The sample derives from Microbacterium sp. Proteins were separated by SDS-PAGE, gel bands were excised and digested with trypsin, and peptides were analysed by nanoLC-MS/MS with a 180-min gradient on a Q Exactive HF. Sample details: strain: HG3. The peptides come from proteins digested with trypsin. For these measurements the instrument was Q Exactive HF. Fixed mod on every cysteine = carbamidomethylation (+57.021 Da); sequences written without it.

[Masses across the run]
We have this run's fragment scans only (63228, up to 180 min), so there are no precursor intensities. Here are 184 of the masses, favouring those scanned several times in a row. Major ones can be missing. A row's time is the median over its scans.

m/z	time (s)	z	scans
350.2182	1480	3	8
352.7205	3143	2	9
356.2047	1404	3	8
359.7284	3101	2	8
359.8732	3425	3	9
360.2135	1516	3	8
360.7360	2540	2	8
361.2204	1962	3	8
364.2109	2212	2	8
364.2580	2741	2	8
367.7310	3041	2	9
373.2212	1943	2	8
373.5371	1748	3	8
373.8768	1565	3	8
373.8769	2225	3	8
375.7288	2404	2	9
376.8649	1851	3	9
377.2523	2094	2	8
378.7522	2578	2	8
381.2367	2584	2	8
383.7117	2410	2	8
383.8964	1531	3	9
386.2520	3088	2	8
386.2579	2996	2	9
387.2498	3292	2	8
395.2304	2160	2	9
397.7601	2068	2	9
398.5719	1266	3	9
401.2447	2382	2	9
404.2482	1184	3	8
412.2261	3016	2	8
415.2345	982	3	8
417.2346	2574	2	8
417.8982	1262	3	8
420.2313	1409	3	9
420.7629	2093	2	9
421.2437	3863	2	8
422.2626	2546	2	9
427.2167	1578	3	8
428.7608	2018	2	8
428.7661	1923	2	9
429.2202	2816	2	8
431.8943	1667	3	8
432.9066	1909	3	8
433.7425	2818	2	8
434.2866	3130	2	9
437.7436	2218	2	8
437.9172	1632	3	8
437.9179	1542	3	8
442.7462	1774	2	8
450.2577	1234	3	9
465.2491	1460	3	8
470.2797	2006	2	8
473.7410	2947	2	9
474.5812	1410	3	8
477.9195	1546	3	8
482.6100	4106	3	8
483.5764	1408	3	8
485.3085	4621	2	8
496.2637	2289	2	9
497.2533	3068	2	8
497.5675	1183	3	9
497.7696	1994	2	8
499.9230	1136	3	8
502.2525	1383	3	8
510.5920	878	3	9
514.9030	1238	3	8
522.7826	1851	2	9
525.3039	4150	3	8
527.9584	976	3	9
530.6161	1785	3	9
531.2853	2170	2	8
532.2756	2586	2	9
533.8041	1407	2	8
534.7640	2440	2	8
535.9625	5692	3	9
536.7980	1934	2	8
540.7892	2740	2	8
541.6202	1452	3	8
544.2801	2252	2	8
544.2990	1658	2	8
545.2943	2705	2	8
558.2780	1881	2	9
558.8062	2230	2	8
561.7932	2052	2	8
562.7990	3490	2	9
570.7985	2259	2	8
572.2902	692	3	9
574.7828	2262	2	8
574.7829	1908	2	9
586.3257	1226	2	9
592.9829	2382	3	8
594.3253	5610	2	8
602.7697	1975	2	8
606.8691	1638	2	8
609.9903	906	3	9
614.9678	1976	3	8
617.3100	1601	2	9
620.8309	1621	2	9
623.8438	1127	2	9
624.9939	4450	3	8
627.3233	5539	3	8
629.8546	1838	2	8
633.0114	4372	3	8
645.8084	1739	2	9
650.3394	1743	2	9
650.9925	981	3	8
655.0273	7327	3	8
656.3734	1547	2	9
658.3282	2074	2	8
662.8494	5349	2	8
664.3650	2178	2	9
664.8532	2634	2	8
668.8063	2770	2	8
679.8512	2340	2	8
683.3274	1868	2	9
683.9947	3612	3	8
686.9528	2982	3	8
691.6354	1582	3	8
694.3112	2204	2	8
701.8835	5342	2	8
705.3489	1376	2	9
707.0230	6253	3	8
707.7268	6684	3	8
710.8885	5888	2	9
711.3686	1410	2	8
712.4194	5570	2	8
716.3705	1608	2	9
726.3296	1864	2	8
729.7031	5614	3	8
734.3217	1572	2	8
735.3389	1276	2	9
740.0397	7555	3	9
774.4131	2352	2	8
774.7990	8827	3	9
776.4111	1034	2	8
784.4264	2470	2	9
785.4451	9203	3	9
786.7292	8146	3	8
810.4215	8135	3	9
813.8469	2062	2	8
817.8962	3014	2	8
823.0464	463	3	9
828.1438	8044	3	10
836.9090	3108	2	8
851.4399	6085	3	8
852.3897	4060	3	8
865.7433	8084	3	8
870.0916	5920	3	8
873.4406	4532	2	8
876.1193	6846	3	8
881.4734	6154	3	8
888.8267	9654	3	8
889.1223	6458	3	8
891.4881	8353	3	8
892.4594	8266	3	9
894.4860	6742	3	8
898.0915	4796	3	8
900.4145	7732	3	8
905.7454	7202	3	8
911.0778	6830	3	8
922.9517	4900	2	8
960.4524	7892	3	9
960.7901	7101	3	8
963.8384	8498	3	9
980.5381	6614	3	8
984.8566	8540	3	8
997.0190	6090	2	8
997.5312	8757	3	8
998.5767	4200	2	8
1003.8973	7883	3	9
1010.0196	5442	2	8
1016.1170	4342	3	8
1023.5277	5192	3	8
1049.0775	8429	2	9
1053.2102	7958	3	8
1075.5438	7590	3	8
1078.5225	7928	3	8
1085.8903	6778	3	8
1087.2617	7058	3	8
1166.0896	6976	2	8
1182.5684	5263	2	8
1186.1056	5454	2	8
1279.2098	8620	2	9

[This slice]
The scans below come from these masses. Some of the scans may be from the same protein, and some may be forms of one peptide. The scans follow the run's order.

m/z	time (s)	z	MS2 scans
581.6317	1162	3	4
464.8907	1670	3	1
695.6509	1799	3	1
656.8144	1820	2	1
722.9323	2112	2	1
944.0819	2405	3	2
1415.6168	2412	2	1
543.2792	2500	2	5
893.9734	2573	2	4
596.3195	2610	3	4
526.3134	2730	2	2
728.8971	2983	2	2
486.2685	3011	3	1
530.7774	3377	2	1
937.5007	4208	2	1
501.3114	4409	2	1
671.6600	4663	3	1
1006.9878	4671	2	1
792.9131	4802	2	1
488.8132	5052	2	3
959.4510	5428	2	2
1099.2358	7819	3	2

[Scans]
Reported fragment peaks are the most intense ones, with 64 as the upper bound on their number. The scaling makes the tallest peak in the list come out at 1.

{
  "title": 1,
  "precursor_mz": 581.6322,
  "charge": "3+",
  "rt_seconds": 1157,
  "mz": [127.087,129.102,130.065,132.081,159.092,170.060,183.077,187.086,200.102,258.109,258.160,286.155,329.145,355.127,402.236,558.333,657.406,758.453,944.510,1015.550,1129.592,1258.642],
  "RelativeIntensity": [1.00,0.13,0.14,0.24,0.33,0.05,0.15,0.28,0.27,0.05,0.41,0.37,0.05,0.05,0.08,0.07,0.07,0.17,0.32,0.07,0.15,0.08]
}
Possible peptides:
#1 VWAQENAGETVRPTGK: confident, 99%
Ions assigned: [(129.102, "y1-H2O"), (159.092, "imm. W"), (200.102, "int(AQ)"), (258.109, "int(QE)"), (258.160, "a2"), (286.155, "b2"), (329.145, "int(AQE)"), (402.236, "y4"), (558.333, "y5"), (657.406, "y6"), (758.453, "y7"), (944.510, "y9"), (1015.550, "y10"), (1129.592, "y11"), (1258.642, "y12")]

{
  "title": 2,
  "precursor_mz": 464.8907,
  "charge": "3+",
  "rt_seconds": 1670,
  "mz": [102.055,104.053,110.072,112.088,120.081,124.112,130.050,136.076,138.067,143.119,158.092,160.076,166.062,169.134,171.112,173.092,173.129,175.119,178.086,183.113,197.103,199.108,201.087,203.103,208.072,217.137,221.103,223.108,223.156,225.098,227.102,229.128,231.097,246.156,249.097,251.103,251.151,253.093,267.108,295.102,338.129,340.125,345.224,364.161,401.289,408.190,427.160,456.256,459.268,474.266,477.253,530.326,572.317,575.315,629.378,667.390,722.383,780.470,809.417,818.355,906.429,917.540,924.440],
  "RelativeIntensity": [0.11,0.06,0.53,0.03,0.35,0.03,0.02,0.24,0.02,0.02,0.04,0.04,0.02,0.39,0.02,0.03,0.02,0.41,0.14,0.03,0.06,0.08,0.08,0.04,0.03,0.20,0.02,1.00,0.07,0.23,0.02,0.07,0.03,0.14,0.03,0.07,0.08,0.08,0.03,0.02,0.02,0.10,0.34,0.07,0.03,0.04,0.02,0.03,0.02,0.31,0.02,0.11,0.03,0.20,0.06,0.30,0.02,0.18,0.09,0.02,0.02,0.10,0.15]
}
Possible peptides:
#1 LMSHDSFTEVAR: confident, 99%
Source protein: Bifunctional (P)ppGpp synthetase/guanosine-3',5'-bis(Diphosphate) 3'-pyrophosphohydrolase (NMQ05_08710, A0ACD4BAH1, Microbacterium maritypicum)
Ions assigned: [(102.055, "imm. E"), (104.053, "imm. M"), (110.072, "imm. H"), (112.088, "imm. R-NH3"), (120.081, "imm. F"), (143.119, "int(VA-CO)"), (158.092, "y1-NH3"), (171.112, "int(VA)"), (175.119, "y1"), (197.103, "int(SH-CO)"), (203.103, "int(TE-CO)"), (217.137, "a2"), (225.098, "int(SH)"), (229.128, "y2-NH3"), (231.097, "int(TE)"), (246.156, "y2"), (253.093, "int(HD)"), (340.125, "int(SHD)"), (345.224, "y3"), (427.160, "int(SHDS)"), (456.256, "y4-H2O"), (474.266, "y4"), (575.315, "y5"), (722.383, "y6"), (809.417, "y7"), (818.355, "b7"), (906.429, "y8-H2O"), (924.440, "y8")]
Another precursor seems to contribute: SYPEHLHELIR, charge 3, m/z 465.25; its peaks: b2 251.103, y3 401.289, y4 530.326, y5 667.390, y6 780.470

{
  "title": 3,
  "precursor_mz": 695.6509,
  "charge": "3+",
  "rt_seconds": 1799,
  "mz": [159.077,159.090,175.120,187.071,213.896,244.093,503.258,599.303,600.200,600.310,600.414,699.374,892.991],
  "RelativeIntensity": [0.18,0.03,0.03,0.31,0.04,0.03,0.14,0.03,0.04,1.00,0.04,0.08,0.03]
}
Possible peptides:
#1 GEAGYYDMKQNEVPGSSPR: probable, 90%
Source protein: Glucose-1-phosphate adenylyltransferase (glgC, A0ACD4BAA2, Microbacterium maritypicum)
Ions assigned: [(159.077, "a2"), (175.120, "y1"), (187.071, "b2"), (244.093, "int(NE)"), (503.258, "y5"), (600.310, "y6"), (699.374, "y7")]

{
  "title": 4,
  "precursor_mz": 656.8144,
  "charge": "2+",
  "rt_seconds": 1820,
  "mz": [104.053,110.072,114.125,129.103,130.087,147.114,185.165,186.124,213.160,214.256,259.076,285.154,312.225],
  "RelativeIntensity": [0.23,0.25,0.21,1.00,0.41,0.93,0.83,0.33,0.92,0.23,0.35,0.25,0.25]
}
Possible peptides:
#1 (-17.03)-QM(+15.99)LEAHIESGAK: possible, 60%
Source protein: Glucose-1-phosphate adenylyltransferase (glgC, A0ACD4BAA2, Microbacterium maritypicum), if the peptide is right
Ions assigned: [(104.053, "imm. M"), (110.072, "imm. H"), (129.103, "y1-H2O"), (130.087, "y1-NH3"), (147.114, "y1"), (259.076, "b2")]

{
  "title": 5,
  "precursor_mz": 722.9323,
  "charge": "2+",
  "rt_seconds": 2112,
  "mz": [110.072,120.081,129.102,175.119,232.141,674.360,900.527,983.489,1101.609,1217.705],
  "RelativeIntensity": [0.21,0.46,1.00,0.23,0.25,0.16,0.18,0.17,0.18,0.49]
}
Possible peptides:
#1 KVFGIILAGGEGKR: probable, 90%
Source protein: Glucose-1-phosphate adenylyltransferase (glgC, A0ACD4BAA2, Microbacterium maritypicum)
Ions assigned: [(120.081, "imm. F"), (175.119, "y1"), (674.360, "y7"), (900.527, "y9"), (1217.705, "y12")]

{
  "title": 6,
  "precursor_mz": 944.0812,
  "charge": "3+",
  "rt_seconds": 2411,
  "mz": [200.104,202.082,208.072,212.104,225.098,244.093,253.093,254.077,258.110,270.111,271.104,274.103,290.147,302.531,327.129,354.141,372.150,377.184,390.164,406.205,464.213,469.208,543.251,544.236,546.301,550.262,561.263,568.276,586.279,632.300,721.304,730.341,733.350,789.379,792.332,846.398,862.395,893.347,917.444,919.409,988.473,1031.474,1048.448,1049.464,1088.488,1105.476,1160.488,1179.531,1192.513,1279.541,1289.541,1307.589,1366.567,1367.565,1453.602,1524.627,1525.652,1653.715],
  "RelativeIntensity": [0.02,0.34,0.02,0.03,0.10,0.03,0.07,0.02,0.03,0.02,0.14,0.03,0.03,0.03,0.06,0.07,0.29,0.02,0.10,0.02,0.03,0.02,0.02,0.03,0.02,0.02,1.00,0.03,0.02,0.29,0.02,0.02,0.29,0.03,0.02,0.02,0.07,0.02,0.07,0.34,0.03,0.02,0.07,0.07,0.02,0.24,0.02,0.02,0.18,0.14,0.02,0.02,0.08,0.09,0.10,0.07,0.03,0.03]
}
Possible peptides:
#1 NSSTPVGSTFAEGAASSSSGEGETAPSSDR: confident, 99%
Ions assigned: [(200.104, "int(GAA)"), (202.082, "b2"), (244.093, "int(GEG)"), (258.110, "int(AEG)"), (271.104, "b3-H2O"), (274.103, "int(SGE)"), (290.147, "y2"), (372.150, "b4-H2O"), (377.184, "y3"), (390.164, "b4"), (464.213, "y4"), (469.208, "b5-H2O"), (543.251, "y5-H2O"), (544.236, "y5-NH3"), (561.263, "y5"), (568.276, "b6-H2O"), (586.279, "b6"), (632.300, "y6"), (730.341, "b8"), (733.350, "y7"), (862.395, "y8"), (919.409, "y9"), (1031.474, "b11-H2O"), (1048.448, "y10"), (1105.476, "y11"), (1192.513, "y12"), (1279.541, "y13"), (1289.541, "b14-NH3"), (1366.567, "y14"), (1367.565, "y14 isotope"), (1453.602, "y15"), (1524.627, "y16")]

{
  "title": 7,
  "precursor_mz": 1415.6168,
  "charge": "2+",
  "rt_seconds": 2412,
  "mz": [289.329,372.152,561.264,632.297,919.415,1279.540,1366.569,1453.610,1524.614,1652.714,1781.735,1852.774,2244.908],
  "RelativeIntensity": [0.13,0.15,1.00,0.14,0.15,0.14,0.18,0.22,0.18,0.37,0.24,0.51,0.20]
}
The same neutral mass as scan 6, at another charge and at about the same time. Recurring here: that scan's y5, y6, y9, y13, y14, y15 and y16.
Possible peptides:
#1 NSSTPVGSTFAEGAASSSSGEGETAPSSDR: probable, 90%
Ions assigned: [(372.152, "b4-H2O"), (561.264, "y5"), (632.297, "y6"), (919.415, "y9"), (1279.540, "y13"), (1366.569, "y14"), (1453.610, "y15"), (1524.614, "y16"), (1652.714, "y18"), (1781.735, "y19"), (1852.774, "y20"), (2244.908, "y24")]

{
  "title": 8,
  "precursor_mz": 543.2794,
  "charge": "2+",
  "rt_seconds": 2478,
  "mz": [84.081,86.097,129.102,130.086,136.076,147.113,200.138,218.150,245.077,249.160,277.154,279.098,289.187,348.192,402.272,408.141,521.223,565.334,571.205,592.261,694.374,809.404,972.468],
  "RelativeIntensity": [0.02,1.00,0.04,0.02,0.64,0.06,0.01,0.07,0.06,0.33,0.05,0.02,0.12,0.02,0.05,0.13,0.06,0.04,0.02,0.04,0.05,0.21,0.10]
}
Possible peptides:
#1 IYDEYLAAK: confident, 99%
Ions assigned: [(84.081, "imm. K-NH3"), (86.097, "imm. L/I"), (129.102, "y1-H2O"), (130.086, "y1-NH3"), (136.076, "imm. Y"), (147.113, "y1"), (200.138, "y2-H2O"), (218.150, "y2"), (245.077, "int(DE)"), (249.160, "a2"), (277.154, "b2"), (279.098, "int(YD)"), (289.187, "y3"), (348.192, "int(YLA)"), (402.272, "y4"), (408.141, "int(YDE)"), (521.223, "b4"), (565.334, "y5"), (571.205, "int(YDEY)"), (694.374, "y6"), (809.404, "y7"), (972.468, "y8")]

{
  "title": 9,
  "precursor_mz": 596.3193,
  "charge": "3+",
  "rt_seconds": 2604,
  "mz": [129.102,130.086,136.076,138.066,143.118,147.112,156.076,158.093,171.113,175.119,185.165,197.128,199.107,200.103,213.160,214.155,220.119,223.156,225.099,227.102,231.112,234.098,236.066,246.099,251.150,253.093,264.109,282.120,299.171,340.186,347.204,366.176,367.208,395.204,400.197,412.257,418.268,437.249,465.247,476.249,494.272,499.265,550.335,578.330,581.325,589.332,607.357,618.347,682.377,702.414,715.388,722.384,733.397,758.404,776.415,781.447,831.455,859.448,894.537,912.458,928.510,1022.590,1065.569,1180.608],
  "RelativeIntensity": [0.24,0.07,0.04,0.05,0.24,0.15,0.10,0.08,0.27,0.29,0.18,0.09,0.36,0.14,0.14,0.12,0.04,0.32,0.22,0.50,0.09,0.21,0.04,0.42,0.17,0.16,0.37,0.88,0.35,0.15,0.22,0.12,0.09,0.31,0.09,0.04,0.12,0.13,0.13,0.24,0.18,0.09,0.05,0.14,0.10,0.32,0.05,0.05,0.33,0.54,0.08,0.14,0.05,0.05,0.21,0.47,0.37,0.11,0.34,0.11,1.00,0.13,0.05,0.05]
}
Possible peptides:
#1 GSHIVLDHPELLEATR: confident, 99%
Ions assigned: [(158.093, "y1-NH3"), (175.119, "y1"), (264.109, "b3-H2O"), (282.120, "b3"), (340.186, "int(PEL)"), (347.204, "y3"), (366.176, "int(LDH)"), (367.208, "a4"), (395.204, "b4"), (437.249, "int(SHIV)"), (465.247, "int(VLDH)"), (476.249, "y4"), (494.272, "b5"), (589.332, "y5"), (607.357, "b6"), (702.414, "y6"), (722.384, "b7"), (831.455, "y7"), (859.448, "b8"), (928.510, "y8"), (1065.569, "y9")]

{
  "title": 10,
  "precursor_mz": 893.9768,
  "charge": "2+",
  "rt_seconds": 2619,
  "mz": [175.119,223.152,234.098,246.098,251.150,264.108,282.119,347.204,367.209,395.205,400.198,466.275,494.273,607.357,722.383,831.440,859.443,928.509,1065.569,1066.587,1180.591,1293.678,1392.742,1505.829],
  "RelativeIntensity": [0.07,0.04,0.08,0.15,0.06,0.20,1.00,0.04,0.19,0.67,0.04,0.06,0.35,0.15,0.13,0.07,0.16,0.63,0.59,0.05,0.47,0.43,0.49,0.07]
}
Same neutral mass as scan 9, at another charge and at about the same time. The peaks in common include scan 9's b5, b6, b7, b8, y1, y3, y8 and y9.
Possible peptides:
#1 GSHIVLDHPELLEATR: confident, 99%
Ions assigned: [(175.119, "y1"), (251.150, "int(HI)"), (264.108, "b3-H2O"), (282.119, "b3"), (347.204, "y3"), (367.209, "a4"), (395.205, "b4"), (466.275, "a5"), (494.273, "b5"), (607.357, "b6"), (722.383, "b7"), (859.443, "b8"), (928.509, "y8"), (1065.569, "y9"), (1180.591, "y10"), (1293.678, "y11"), (1392.742, "y12"), (1505.829, "y13")]

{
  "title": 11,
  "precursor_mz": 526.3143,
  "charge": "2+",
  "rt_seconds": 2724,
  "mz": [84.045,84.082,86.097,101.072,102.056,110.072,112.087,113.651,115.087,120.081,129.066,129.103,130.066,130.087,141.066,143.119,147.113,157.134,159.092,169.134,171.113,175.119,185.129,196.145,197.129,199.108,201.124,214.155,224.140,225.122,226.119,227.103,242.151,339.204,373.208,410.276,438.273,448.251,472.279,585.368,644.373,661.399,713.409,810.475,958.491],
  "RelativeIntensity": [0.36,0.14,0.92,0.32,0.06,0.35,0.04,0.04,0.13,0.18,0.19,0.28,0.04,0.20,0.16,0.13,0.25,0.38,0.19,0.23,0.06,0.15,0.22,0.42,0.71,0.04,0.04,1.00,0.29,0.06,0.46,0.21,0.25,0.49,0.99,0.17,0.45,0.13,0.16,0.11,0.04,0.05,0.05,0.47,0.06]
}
Possible peptides:
#1 QLPQLVPEK: probable, 90%
Ions assigned: [(84.045, "imm. E-H2O"), (84.082, "imm. K-NH3"), (86.097, "imm. L/I"), (101.072, "a1"), (102.056, "imm. E"), (129.103, "y1-H2O"), (130.087, "y1-NH3"), (147.113, "y1"), (169.134, "int(VP-CO)"), (197.129, "int(VP)"), (199.108, "int(PE-CO)"), (214.155, "a2"), (224.140, "b2-H2O"), (225.122, "b2-NH3"), (226.119, "int(PQ)"), (227.103, "int(PE)"), (242.151, "b2"), (339.204, "b3"), (373.208, "y3"), (438.273, "int(PQLV)"), (472.279, "y4"), (585.368, "y5"), (661.399, "b6-H2O"), (810.475, "y7")]

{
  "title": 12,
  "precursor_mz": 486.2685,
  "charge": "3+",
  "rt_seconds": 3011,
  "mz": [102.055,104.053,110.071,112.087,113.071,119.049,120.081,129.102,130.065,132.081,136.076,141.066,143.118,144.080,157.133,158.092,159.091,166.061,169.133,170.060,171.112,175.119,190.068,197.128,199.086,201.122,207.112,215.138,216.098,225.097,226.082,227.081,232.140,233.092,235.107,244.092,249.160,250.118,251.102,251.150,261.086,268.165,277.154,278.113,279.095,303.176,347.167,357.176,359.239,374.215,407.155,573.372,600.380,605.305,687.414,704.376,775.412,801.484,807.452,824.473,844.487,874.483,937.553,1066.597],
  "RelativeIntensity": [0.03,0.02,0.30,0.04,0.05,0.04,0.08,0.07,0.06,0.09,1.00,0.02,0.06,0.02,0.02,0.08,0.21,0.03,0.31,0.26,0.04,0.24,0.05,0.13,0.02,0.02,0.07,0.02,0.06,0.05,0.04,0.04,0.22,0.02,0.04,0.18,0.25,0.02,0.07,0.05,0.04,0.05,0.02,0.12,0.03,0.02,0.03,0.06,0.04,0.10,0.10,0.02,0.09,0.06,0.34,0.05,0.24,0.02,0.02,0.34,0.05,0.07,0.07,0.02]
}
Possible peptides:
#1 IYNEIHSLIAQR: confident, 99%
Source protein: Bifunctional (P)ppGpp synthetase/guanosine-3',5'-bis(Diphosphate) 3'-pyrophosphohydrolase (NMQ05_08710, A0ACD4BAH1, Microbacterium maritypicum)
Ions assigned: [(102.055, "imm. E"), (110.071, "imm. H"), (112.087, "imm. R-NH3"), (136.076, "imm. Y"), (158.092, "y1-NH3"), (175.119, "y1"), (201.122, "int(SL)"), (216.098, "int(NE-CO)"), (225.097, "int(HS)"), (226.082, "int(NE-H2O)"), (244.092, "int(NE)"), (249.160, "a2"), (250.118, "int(YN-CO)"), (251.150, "int(IH)"), (277.154, "b2"), (278.113, "int(YN)"), (303.176, "y2"), (357.176, "int(NEI)"), (374.215, "y3"), (407.155, "int(YNE)"), (600.380, "y5"), (687.414, "y6"), (807.452, "y7-NH3"), (824.473, "y7"), (937.553, "y8"), (1066.597, "y9")]

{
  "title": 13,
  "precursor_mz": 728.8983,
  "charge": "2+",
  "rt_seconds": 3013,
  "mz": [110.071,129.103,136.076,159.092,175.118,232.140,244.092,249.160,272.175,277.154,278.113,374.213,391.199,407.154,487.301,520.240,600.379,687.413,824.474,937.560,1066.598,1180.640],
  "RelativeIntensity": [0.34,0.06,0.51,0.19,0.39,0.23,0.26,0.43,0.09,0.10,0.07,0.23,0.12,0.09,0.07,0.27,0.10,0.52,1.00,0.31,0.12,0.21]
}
The same neutral mass as scan 12, at another charge and at about the same time. Recurring here: scan 12's b2, y1, y3, y5, y6, y7, y8 and y9.
Possible peptides:
#1 IYNEIHSLIAQR: confident, 99%
Source protein: Bifunctional (P)ppGpp synthetase/guanosine-3',5'-bis(Diphosphate) 3'-pyrophosphohydrolase (NMQ05_08710, A0ACD4BAH1, Microbacterium maritypicum)
Ions assigned: [(110.071, "imm. H"), (136.076, "imm. Y"), (175.118, "y1"), (244.092, "int(NE)"), (249.160, "a2"), (277.154, "b2"), (278.113, "int(YN)"), (374.213, "y3"), (391.199, "b3"), (407.154, "int(YNE)"), (487.301, "y4"), (520.240, "b4"), (600.379, "y5"), (687.413, "y6"), (824.474, "y7"), (937.560, "y8"), (1066.598, "y9"), (1180.640, "y10")]

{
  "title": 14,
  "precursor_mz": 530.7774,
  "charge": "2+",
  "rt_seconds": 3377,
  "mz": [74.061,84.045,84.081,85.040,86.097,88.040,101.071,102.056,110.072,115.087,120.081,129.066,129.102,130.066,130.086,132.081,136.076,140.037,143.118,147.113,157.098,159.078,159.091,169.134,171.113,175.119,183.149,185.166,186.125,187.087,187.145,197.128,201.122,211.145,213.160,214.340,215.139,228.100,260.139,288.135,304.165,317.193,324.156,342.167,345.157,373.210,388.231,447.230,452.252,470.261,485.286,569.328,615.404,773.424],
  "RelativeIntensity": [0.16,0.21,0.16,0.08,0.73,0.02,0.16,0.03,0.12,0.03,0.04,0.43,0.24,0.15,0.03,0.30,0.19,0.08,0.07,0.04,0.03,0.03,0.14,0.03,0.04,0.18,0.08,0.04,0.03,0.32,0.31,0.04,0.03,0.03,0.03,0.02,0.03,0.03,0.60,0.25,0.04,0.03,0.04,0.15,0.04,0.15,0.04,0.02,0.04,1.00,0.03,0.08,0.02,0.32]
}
Possible peptides:
#1 TWGFVPPEK: confident, 99%
Source protein: Bifunctional (P)ppGpp synthetase/guanosine-3',5'-bis(Diphosphate) 3'-pyrophosphohydrolase (NMQ05_08710, A0ACD4BAH1, Microbacterium maritypicum)
Ions assigned: [(74.061, "a1"), (84.045, "imm. E-H2O"), (84.081, "imm. K-NH3"), (102.056, "imm. E"), (120.081, "imm. F"), (129.102, "y1-H2O"), (130.086, "y1-NH3"), (147.113, "y1"), (159.091, "imm. W"), (260.139, "a2"), (288.135, "b2"), (304.165, "int(GFV)"), (324.156, "int(PPE)"), (345.157, "b3"), (373.210, "y3"), (452.252, "y4-H2O"), (470.261, "y4"), (569.328, "y5"), (773.424, "y7")]

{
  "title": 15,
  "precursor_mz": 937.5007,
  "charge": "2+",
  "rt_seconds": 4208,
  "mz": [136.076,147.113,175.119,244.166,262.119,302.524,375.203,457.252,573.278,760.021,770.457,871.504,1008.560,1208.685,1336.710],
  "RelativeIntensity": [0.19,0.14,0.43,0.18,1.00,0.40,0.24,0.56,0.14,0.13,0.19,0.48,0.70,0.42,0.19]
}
Possible peptides:
#1 FNLYQSLHTTVIGPAGR: confident, 99%
Source protein: Bifunctional (P)ppGpp synthetase/guanosine-3',5'-bis(Diphosphate) 3'-pyrophosphohydrolase (NMQ05_08710, A0ACD4BAH1, Microbacterium maritypicum)
Ions assigned: [(136.076, "imm. Y"), (175.119, "y1"), (262.119, "b2"), (375.203, "b3"), (457.252, "y5"), (770.457, "y8"), (871.504, "y9"), (1008.560, "y10"), (1208.685, "y12")]

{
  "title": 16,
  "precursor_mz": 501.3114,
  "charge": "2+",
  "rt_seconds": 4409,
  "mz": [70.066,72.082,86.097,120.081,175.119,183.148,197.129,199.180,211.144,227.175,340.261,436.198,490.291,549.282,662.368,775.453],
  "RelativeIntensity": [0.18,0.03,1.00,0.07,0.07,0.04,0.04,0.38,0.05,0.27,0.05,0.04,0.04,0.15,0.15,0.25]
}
Possible peptides:
#1 ILLLLTCR: confident, 99%
Ions assigned: [(86.097, "imm. L/I"), (175.119, "y1"), (199.180, "a2"), (227.175, "b2"), (340.261, "b3"), (436.198, "y3"), (549.282, "y4"), (662.368, "y5"), (775.453, "y6")]

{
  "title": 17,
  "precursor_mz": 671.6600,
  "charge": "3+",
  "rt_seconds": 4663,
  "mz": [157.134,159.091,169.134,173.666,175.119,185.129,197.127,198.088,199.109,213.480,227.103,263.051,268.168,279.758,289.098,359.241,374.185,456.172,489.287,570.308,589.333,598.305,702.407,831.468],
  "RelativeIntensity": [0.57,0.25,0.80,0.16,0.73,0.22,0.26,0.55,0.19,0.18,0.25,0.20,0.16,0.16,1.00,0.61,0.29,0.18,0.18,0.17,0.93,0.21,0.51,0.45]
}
Possible peptides:
#1 ACGLPVPENDEEITEALR: probable, 90%
Ions assigned: [(157.134, "int(AL-CO)"), (169.134, "int(PV-CO)"), (175.119, "y1"), (185.129, "int(AL)"), (197.127, "int(PV)"), (199.109, "int(PE-CO)"), (227.103, "int(PE)"), (268.168, "int(GLP)"), (289.098, "b3"), (359.241, "y3"), (456.172, "int(PEND)"), (570.308, "a6"), (589.333, "y5"), (598.305, "b6"), (702.407, "y6"), (831.468, "y7")]

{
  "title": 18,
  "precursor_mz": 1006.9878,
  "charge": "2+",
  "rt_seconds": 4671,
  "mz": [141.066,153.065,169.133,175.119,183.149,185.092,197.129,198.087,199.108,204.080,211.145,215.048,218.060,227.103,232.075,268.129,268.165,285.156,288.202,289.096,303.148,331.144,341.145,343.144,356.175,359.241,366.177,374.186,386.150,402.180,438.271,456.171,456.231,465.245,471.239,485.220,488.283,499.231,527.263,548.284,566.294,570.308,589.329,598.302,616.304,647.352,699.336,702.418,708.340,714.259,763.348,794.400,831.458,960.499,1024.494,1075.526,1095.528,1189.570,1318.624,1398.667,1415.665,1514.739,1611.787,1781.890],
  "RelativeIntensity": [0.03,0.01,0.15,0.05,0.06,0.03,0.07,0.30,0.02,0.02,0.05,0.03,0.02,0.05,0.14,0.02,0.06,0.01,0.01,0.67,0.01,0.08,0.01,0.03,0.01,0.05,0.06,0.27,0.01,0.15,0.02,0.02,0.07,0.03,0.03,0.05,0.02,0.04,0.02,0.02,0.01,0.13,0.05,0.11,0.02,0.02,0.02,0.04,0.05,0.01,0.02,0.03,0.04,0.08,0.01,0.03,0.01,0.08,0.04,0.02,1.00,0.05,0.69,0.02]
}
Same neutral mass as scan 17, at another charge and at about the same time. The peaks in common include that scan's b3, b6, y1, y3, y5, y6 and y7.
Possible peptides:
#1 ACGLPVPENDEEITEALR: confident, 99%
Ions assigned: [(169.133, "int(PV-CO)"), (175.119, "y1"), (183.149, "int(LP-CO)"), (197.129, "int(PV)"), (199.108, "int(PE-CO)"), (204.080, "a2"), (211.145, "int(LP)"), (218.060, "int(CG)"), (227.103, "int(PE)"), (232.075, "b2"), (268.165, "int(GLP)"), (288.202, "y2"), (289.096, "b3"), (331.144, "int(CGL)"), (341.145, "int(PEN)"), (359.241, "y3"), (374.186, "a4"), (402.180, "b4"), (456.171, "int(PEND)"), (471.239, "a5"), (488.283, "y4"), (499.231, "b5"), (570.308, "a6"), (589.329, "y5"), (598.302, "b6"), (699.336, "y12-H2O++"), (702.418, "y6"), (708.340, "y12++"), (714.259, "int(PENDEE)"), (831.458, "y7"), (960.499, "y8"), (1075.526, "y9"), (1189.570, "y10"), (1318.624, "y11"), (1415.665, "y12"), (1514.739, "y13"), (1611.787, "y14"), (1781.890, "y16")]

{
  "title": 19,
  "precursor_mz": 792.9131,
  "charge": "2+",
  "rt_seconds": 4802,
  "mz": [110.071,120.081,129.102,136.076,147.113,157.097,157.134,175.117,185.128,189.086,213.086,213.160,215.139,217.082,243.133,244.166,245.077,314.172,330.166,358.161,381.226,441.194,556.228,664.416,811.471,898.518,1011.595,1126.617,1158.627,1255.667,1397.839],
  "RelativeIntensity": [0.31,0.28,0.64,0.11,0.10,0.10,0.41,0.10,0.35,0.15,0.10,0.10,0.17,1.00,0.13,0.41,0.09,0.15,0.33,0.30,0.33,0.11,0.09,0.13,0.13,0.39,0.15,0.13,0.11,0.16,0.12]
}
Possible peptides:
#1 SELEDLSFAVLHPK: probable, 90%
Source protein: Bifunctional (P)ppGpp synthetase/guanosine-3',5'-bis(Diphosphate) 3'-pyrophosphohydrolase (NMQ05_08710, A0ACD4BAH1, Microbacterium maritypicum)
Ions assigned: [(110.071, "imm. H"), (120.081, "imm. F"), (129.102, "y1-H2O"), (147.113, "y1"), (189.086, "a2"), (213.160, "int(VL)"), (215.139, "int(EL-CO)"), (217.082, "b2"), (243.133, "int(EL)"), (244.166, "y2"), (245.077, "int(ED)"), (330.166, "b3"), (358.161, "int(LED)"), (381.226, "y3"), (441.194, "b4-H2O"), (556.228, "b5-H2O"), (664.416, "y6"), (898.518, "y8"), (1011.595, "y9"), (1126.617, "y10"), (1255.667, "y11")]

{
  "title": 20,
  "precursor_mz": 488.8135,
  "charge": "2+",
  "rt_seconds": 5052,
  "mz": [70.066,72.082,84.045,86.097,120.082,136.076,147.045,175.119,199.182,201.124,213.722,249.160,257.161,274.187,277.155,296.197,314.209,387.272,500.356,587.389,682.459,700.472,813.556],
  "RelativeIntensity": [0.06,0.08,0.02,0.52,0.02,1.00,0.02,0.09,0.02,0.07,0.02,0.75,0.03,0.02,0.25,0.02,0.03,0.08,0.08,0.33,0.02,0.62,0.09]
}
Possible peptides:
#1 YLLSLIVR: confident, 99%
Ions assigned: [(72.082, "imm. V"), (86.097, "imm. L/I"), (136.076, "imm. Y"), (175.119, "y1"), (201.124, "int(LS)"), (249.160, "a2"), (257.161, "y2-NH3"), (274.187, "y2"), (277.155, "b2"), (296.197, "int(LLS-H2O)"), (314.209, "int(LLS)"), (387.272, "y3"), (500.356, "y4"), (587.389, "y5"), (682.459, "y6-H2O"), (700.472, "y6"), (813.556, "y7")]

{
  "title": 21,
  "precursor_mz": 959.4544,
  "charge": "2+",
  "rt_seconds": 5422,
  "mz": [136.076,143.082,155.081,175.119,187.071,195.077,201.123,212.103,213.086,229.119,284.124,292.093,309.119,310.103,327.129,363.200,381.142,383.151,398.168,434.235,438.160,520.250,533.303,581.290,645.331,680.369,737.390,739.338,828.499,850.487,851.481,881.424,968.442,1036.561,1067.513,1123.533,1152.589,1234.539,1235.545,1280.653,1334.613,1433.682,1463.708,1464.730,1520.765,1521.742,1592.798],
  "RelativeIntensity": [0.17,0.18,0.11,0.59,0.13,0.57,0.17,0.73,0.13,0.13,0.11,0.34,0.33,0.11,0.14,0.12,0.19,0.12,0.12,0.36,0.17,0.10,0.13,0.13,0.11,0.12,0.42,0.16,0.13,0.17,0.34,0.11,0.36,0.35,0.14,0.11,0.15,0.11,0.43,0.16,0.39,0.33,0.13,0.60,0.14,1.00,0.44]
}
Possible peptides:
#1 NPDAGPSQDWLGFVASTR: confident, 99%
Source protein: Bifunctional (P)ppGpp synthetase/guanosine-3',5'-bis(Diphosphate) 3'-pyrophosphohydrolase (NMQ05_08710, A0ACD4BAH1, Microbacterium maritypicum)
Ions assigned: [(155.081, "int(GP)"), (175.119, "y1"), (187.071, "int(DA)"), (195.077, "b2-NH3"), (212.103, "b2"), (213.086, "int(PD)"), (284.124, "int(PDA)"), (309.119, "b3-H2O"), (310.103, "b3-NH3"), (327.129, "b3"), (363.200, "y3"), (381.142, "b4-NH3"), (398.168, "b4"), (434.235, "y4"), (438.160, "b5-NH3"), (533.303, "y5"), (680.369, "y6"), (737.390, "y7"), (850.487, "y8"), (1036.561, "y9"), (1463.708, "y13"), (1520.765, "y14")]
Another precursor seems to contribute: NHMVVMPDADIDAAADAAVSAAYGSAGER, charge 3, m/z 959.10; its peaks: b3 383.151, b5 581.290, y7 739.338, y10 968.442, y11 1067.513

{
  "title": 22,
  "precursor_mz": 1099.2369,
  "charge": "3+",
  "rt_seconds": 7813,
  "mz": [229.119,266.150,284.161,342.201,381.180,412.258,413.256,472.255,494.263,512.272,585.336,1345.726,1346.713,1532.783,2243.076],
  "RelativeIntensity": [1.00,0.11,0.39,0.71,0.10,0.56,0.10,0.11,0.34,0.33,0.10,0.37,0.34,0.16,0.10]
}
Possible peptides:
#1 DLISTLPIFNLYNMEWPIHSQAVNSPPAK: possible, 60%
Source protein: Glucose-1-phosphate adenylyltransferase (glgC, A0ACD4BAA2, Microbacterium maritypicum), if the peptide is right
Ions assigned: [(229.119, "b2"), (266.150, "int(PPA)"), (342.201, "b3"), (412.258, "y4"), (472.255, "int(PIFN)"), (512.272, "b5-H2O"), (585.336, "int(PIFNL)"), (1345.726, "y13")]

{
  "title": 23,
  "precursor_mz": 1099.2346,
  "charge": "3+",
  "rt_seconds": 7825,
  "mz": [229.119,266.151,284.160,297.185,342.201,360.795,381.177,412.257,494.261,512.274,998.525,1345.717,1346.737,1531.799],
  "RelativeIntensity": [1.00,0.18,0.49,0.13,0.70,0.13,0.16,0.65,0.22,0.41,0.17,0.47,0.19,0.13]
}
Possible peptides:
#1 DLISTLPIFNLYNMEWPIHSQAVNSPPAK: possible, 60%
Source protein: Glucose-1-phosphate adenylyltransferase (glgC, A0ACD4BAA2, Microbacterium maritypicum), if the peptide is right
Ions assigned: [(229.119, "b2"), (266.151, "int(PPA)"), (342.201, "b3"), (412.257, "y4"), (512.274, "b5-H2O"), (998.525, "y10"), (1345.717, "y13"), (1531.799, "y14")]

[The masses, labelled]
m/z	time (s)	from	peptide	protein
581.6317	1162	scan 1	VWAQENAGETVRPTGK	-
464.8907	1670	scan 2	LMSHDSFTEVAR	Bifunctional (P)ppGpp synthetase/guanosine-3',5'-bis(Diphosphate) 3'-pyrophosphohydrolase (A0ACD4BAH1)
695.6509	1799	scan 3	GEAGYYDMKQNEVPGSSPR	glgC
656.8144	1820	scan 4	(-17.03)-QM(+15.99)LEAHIESGAK (uncertain)	glgC, if the peptide is right
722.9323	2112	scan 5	KVFGIILAGGEGKR	glgC
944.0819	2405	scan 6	NSSTPVGSTFAEGAASSSSGEGETAPSSDR	-
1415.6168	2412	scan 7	NSSTPVGSTFAEGAASSSSGEGETAPSSDR	-
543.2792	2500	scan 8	IYDEYLAAK	-
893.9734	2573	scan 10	GSHIVLDHPELLEATR	-
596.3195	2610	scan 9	GSHIVLDHPELLEATR	-
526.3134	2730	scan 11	QLPQLVPEK	-
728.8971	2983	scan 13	IYNEIHSLIAQR	Bifunctional (P)ppGpp synthetase/guanosine-3',5'-bis(Diphosphate) 3'-pyrophosphohydrolase (A0ACD4BAH1)
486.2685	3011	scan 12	IYNEIHSLIAQR	Bifunctional (P)ppGpp synthetase/guanosine-3',5'-bis(Diphosphate) 3'-pyrophosphohydrolase (A0ACD4BAH1)
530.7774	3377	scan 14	TWGFVPPEK	Bifunctional (P)ppGpp synthetase/guanosine-3',5'-bis(Diphosphate) 3'-pyrophosphohydrolase (A0ACD4BAH1)
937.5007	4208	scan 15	FNLYQSLHTTVIGPAGR	Bifunctional (P)ppGpp synthetase/guanosine-3',5'-bis(Diphosphate) 3'-pyrophosphohydrolase (A0ACD4BAH1)
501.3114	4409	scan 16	ILLLLTCR	-
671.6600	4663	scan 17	ACGLPVPENDEEITEALR	-
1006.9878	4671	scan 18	ACGLPVPENDEEITEALR	-
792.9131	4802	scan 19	SELEDLSFAVLHPK	Bifunctional (P)ppGpp synthetase/guanosine-3',5'-bis(Diphosphate) 3'-pyrophosphohydrolase (A0ACD4BAH1)
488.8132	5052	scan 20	YLLSLIVR	-
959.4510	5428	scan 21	NPDAGPSQDWLGFVASTR	Bifunctional (P)ppGpp synthetase/guanosine-3',5'-bis(Diphosphate) 3'-pyrophosphohydrolase (A0ACD4BAH1)
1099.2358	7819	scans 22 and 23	DLISTLPIFNLYNMEWPIHSQAVNSPPAK (uncertain)	glgC, if the peptide is right

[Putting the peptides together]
- Scans 2, 12, 13, 14, 15, 19 and 21: 6 peptides of Bifunctional (P)ppGpp synthetase/guanosine-3',5'-bis(Diphosphate) 3'-pyrophosphohydrolase (NMQ05_08710, A0ACD4BAH1, Microbacterium maritypicum). These scans cover residues 170-178, 204-229, 324-340, 478-495 and 534-545 of its 750 residues.
- Scans 3 and 5: 2 peptides of Glucose-1-phosphate adenylyltransferase (glgC, A0ACD4BAA2, Microbacterium maritypicum). These scans cover residues 6-19 and 238-256 of its 413 residues. Scans 4, 22 and 23 may belong here too.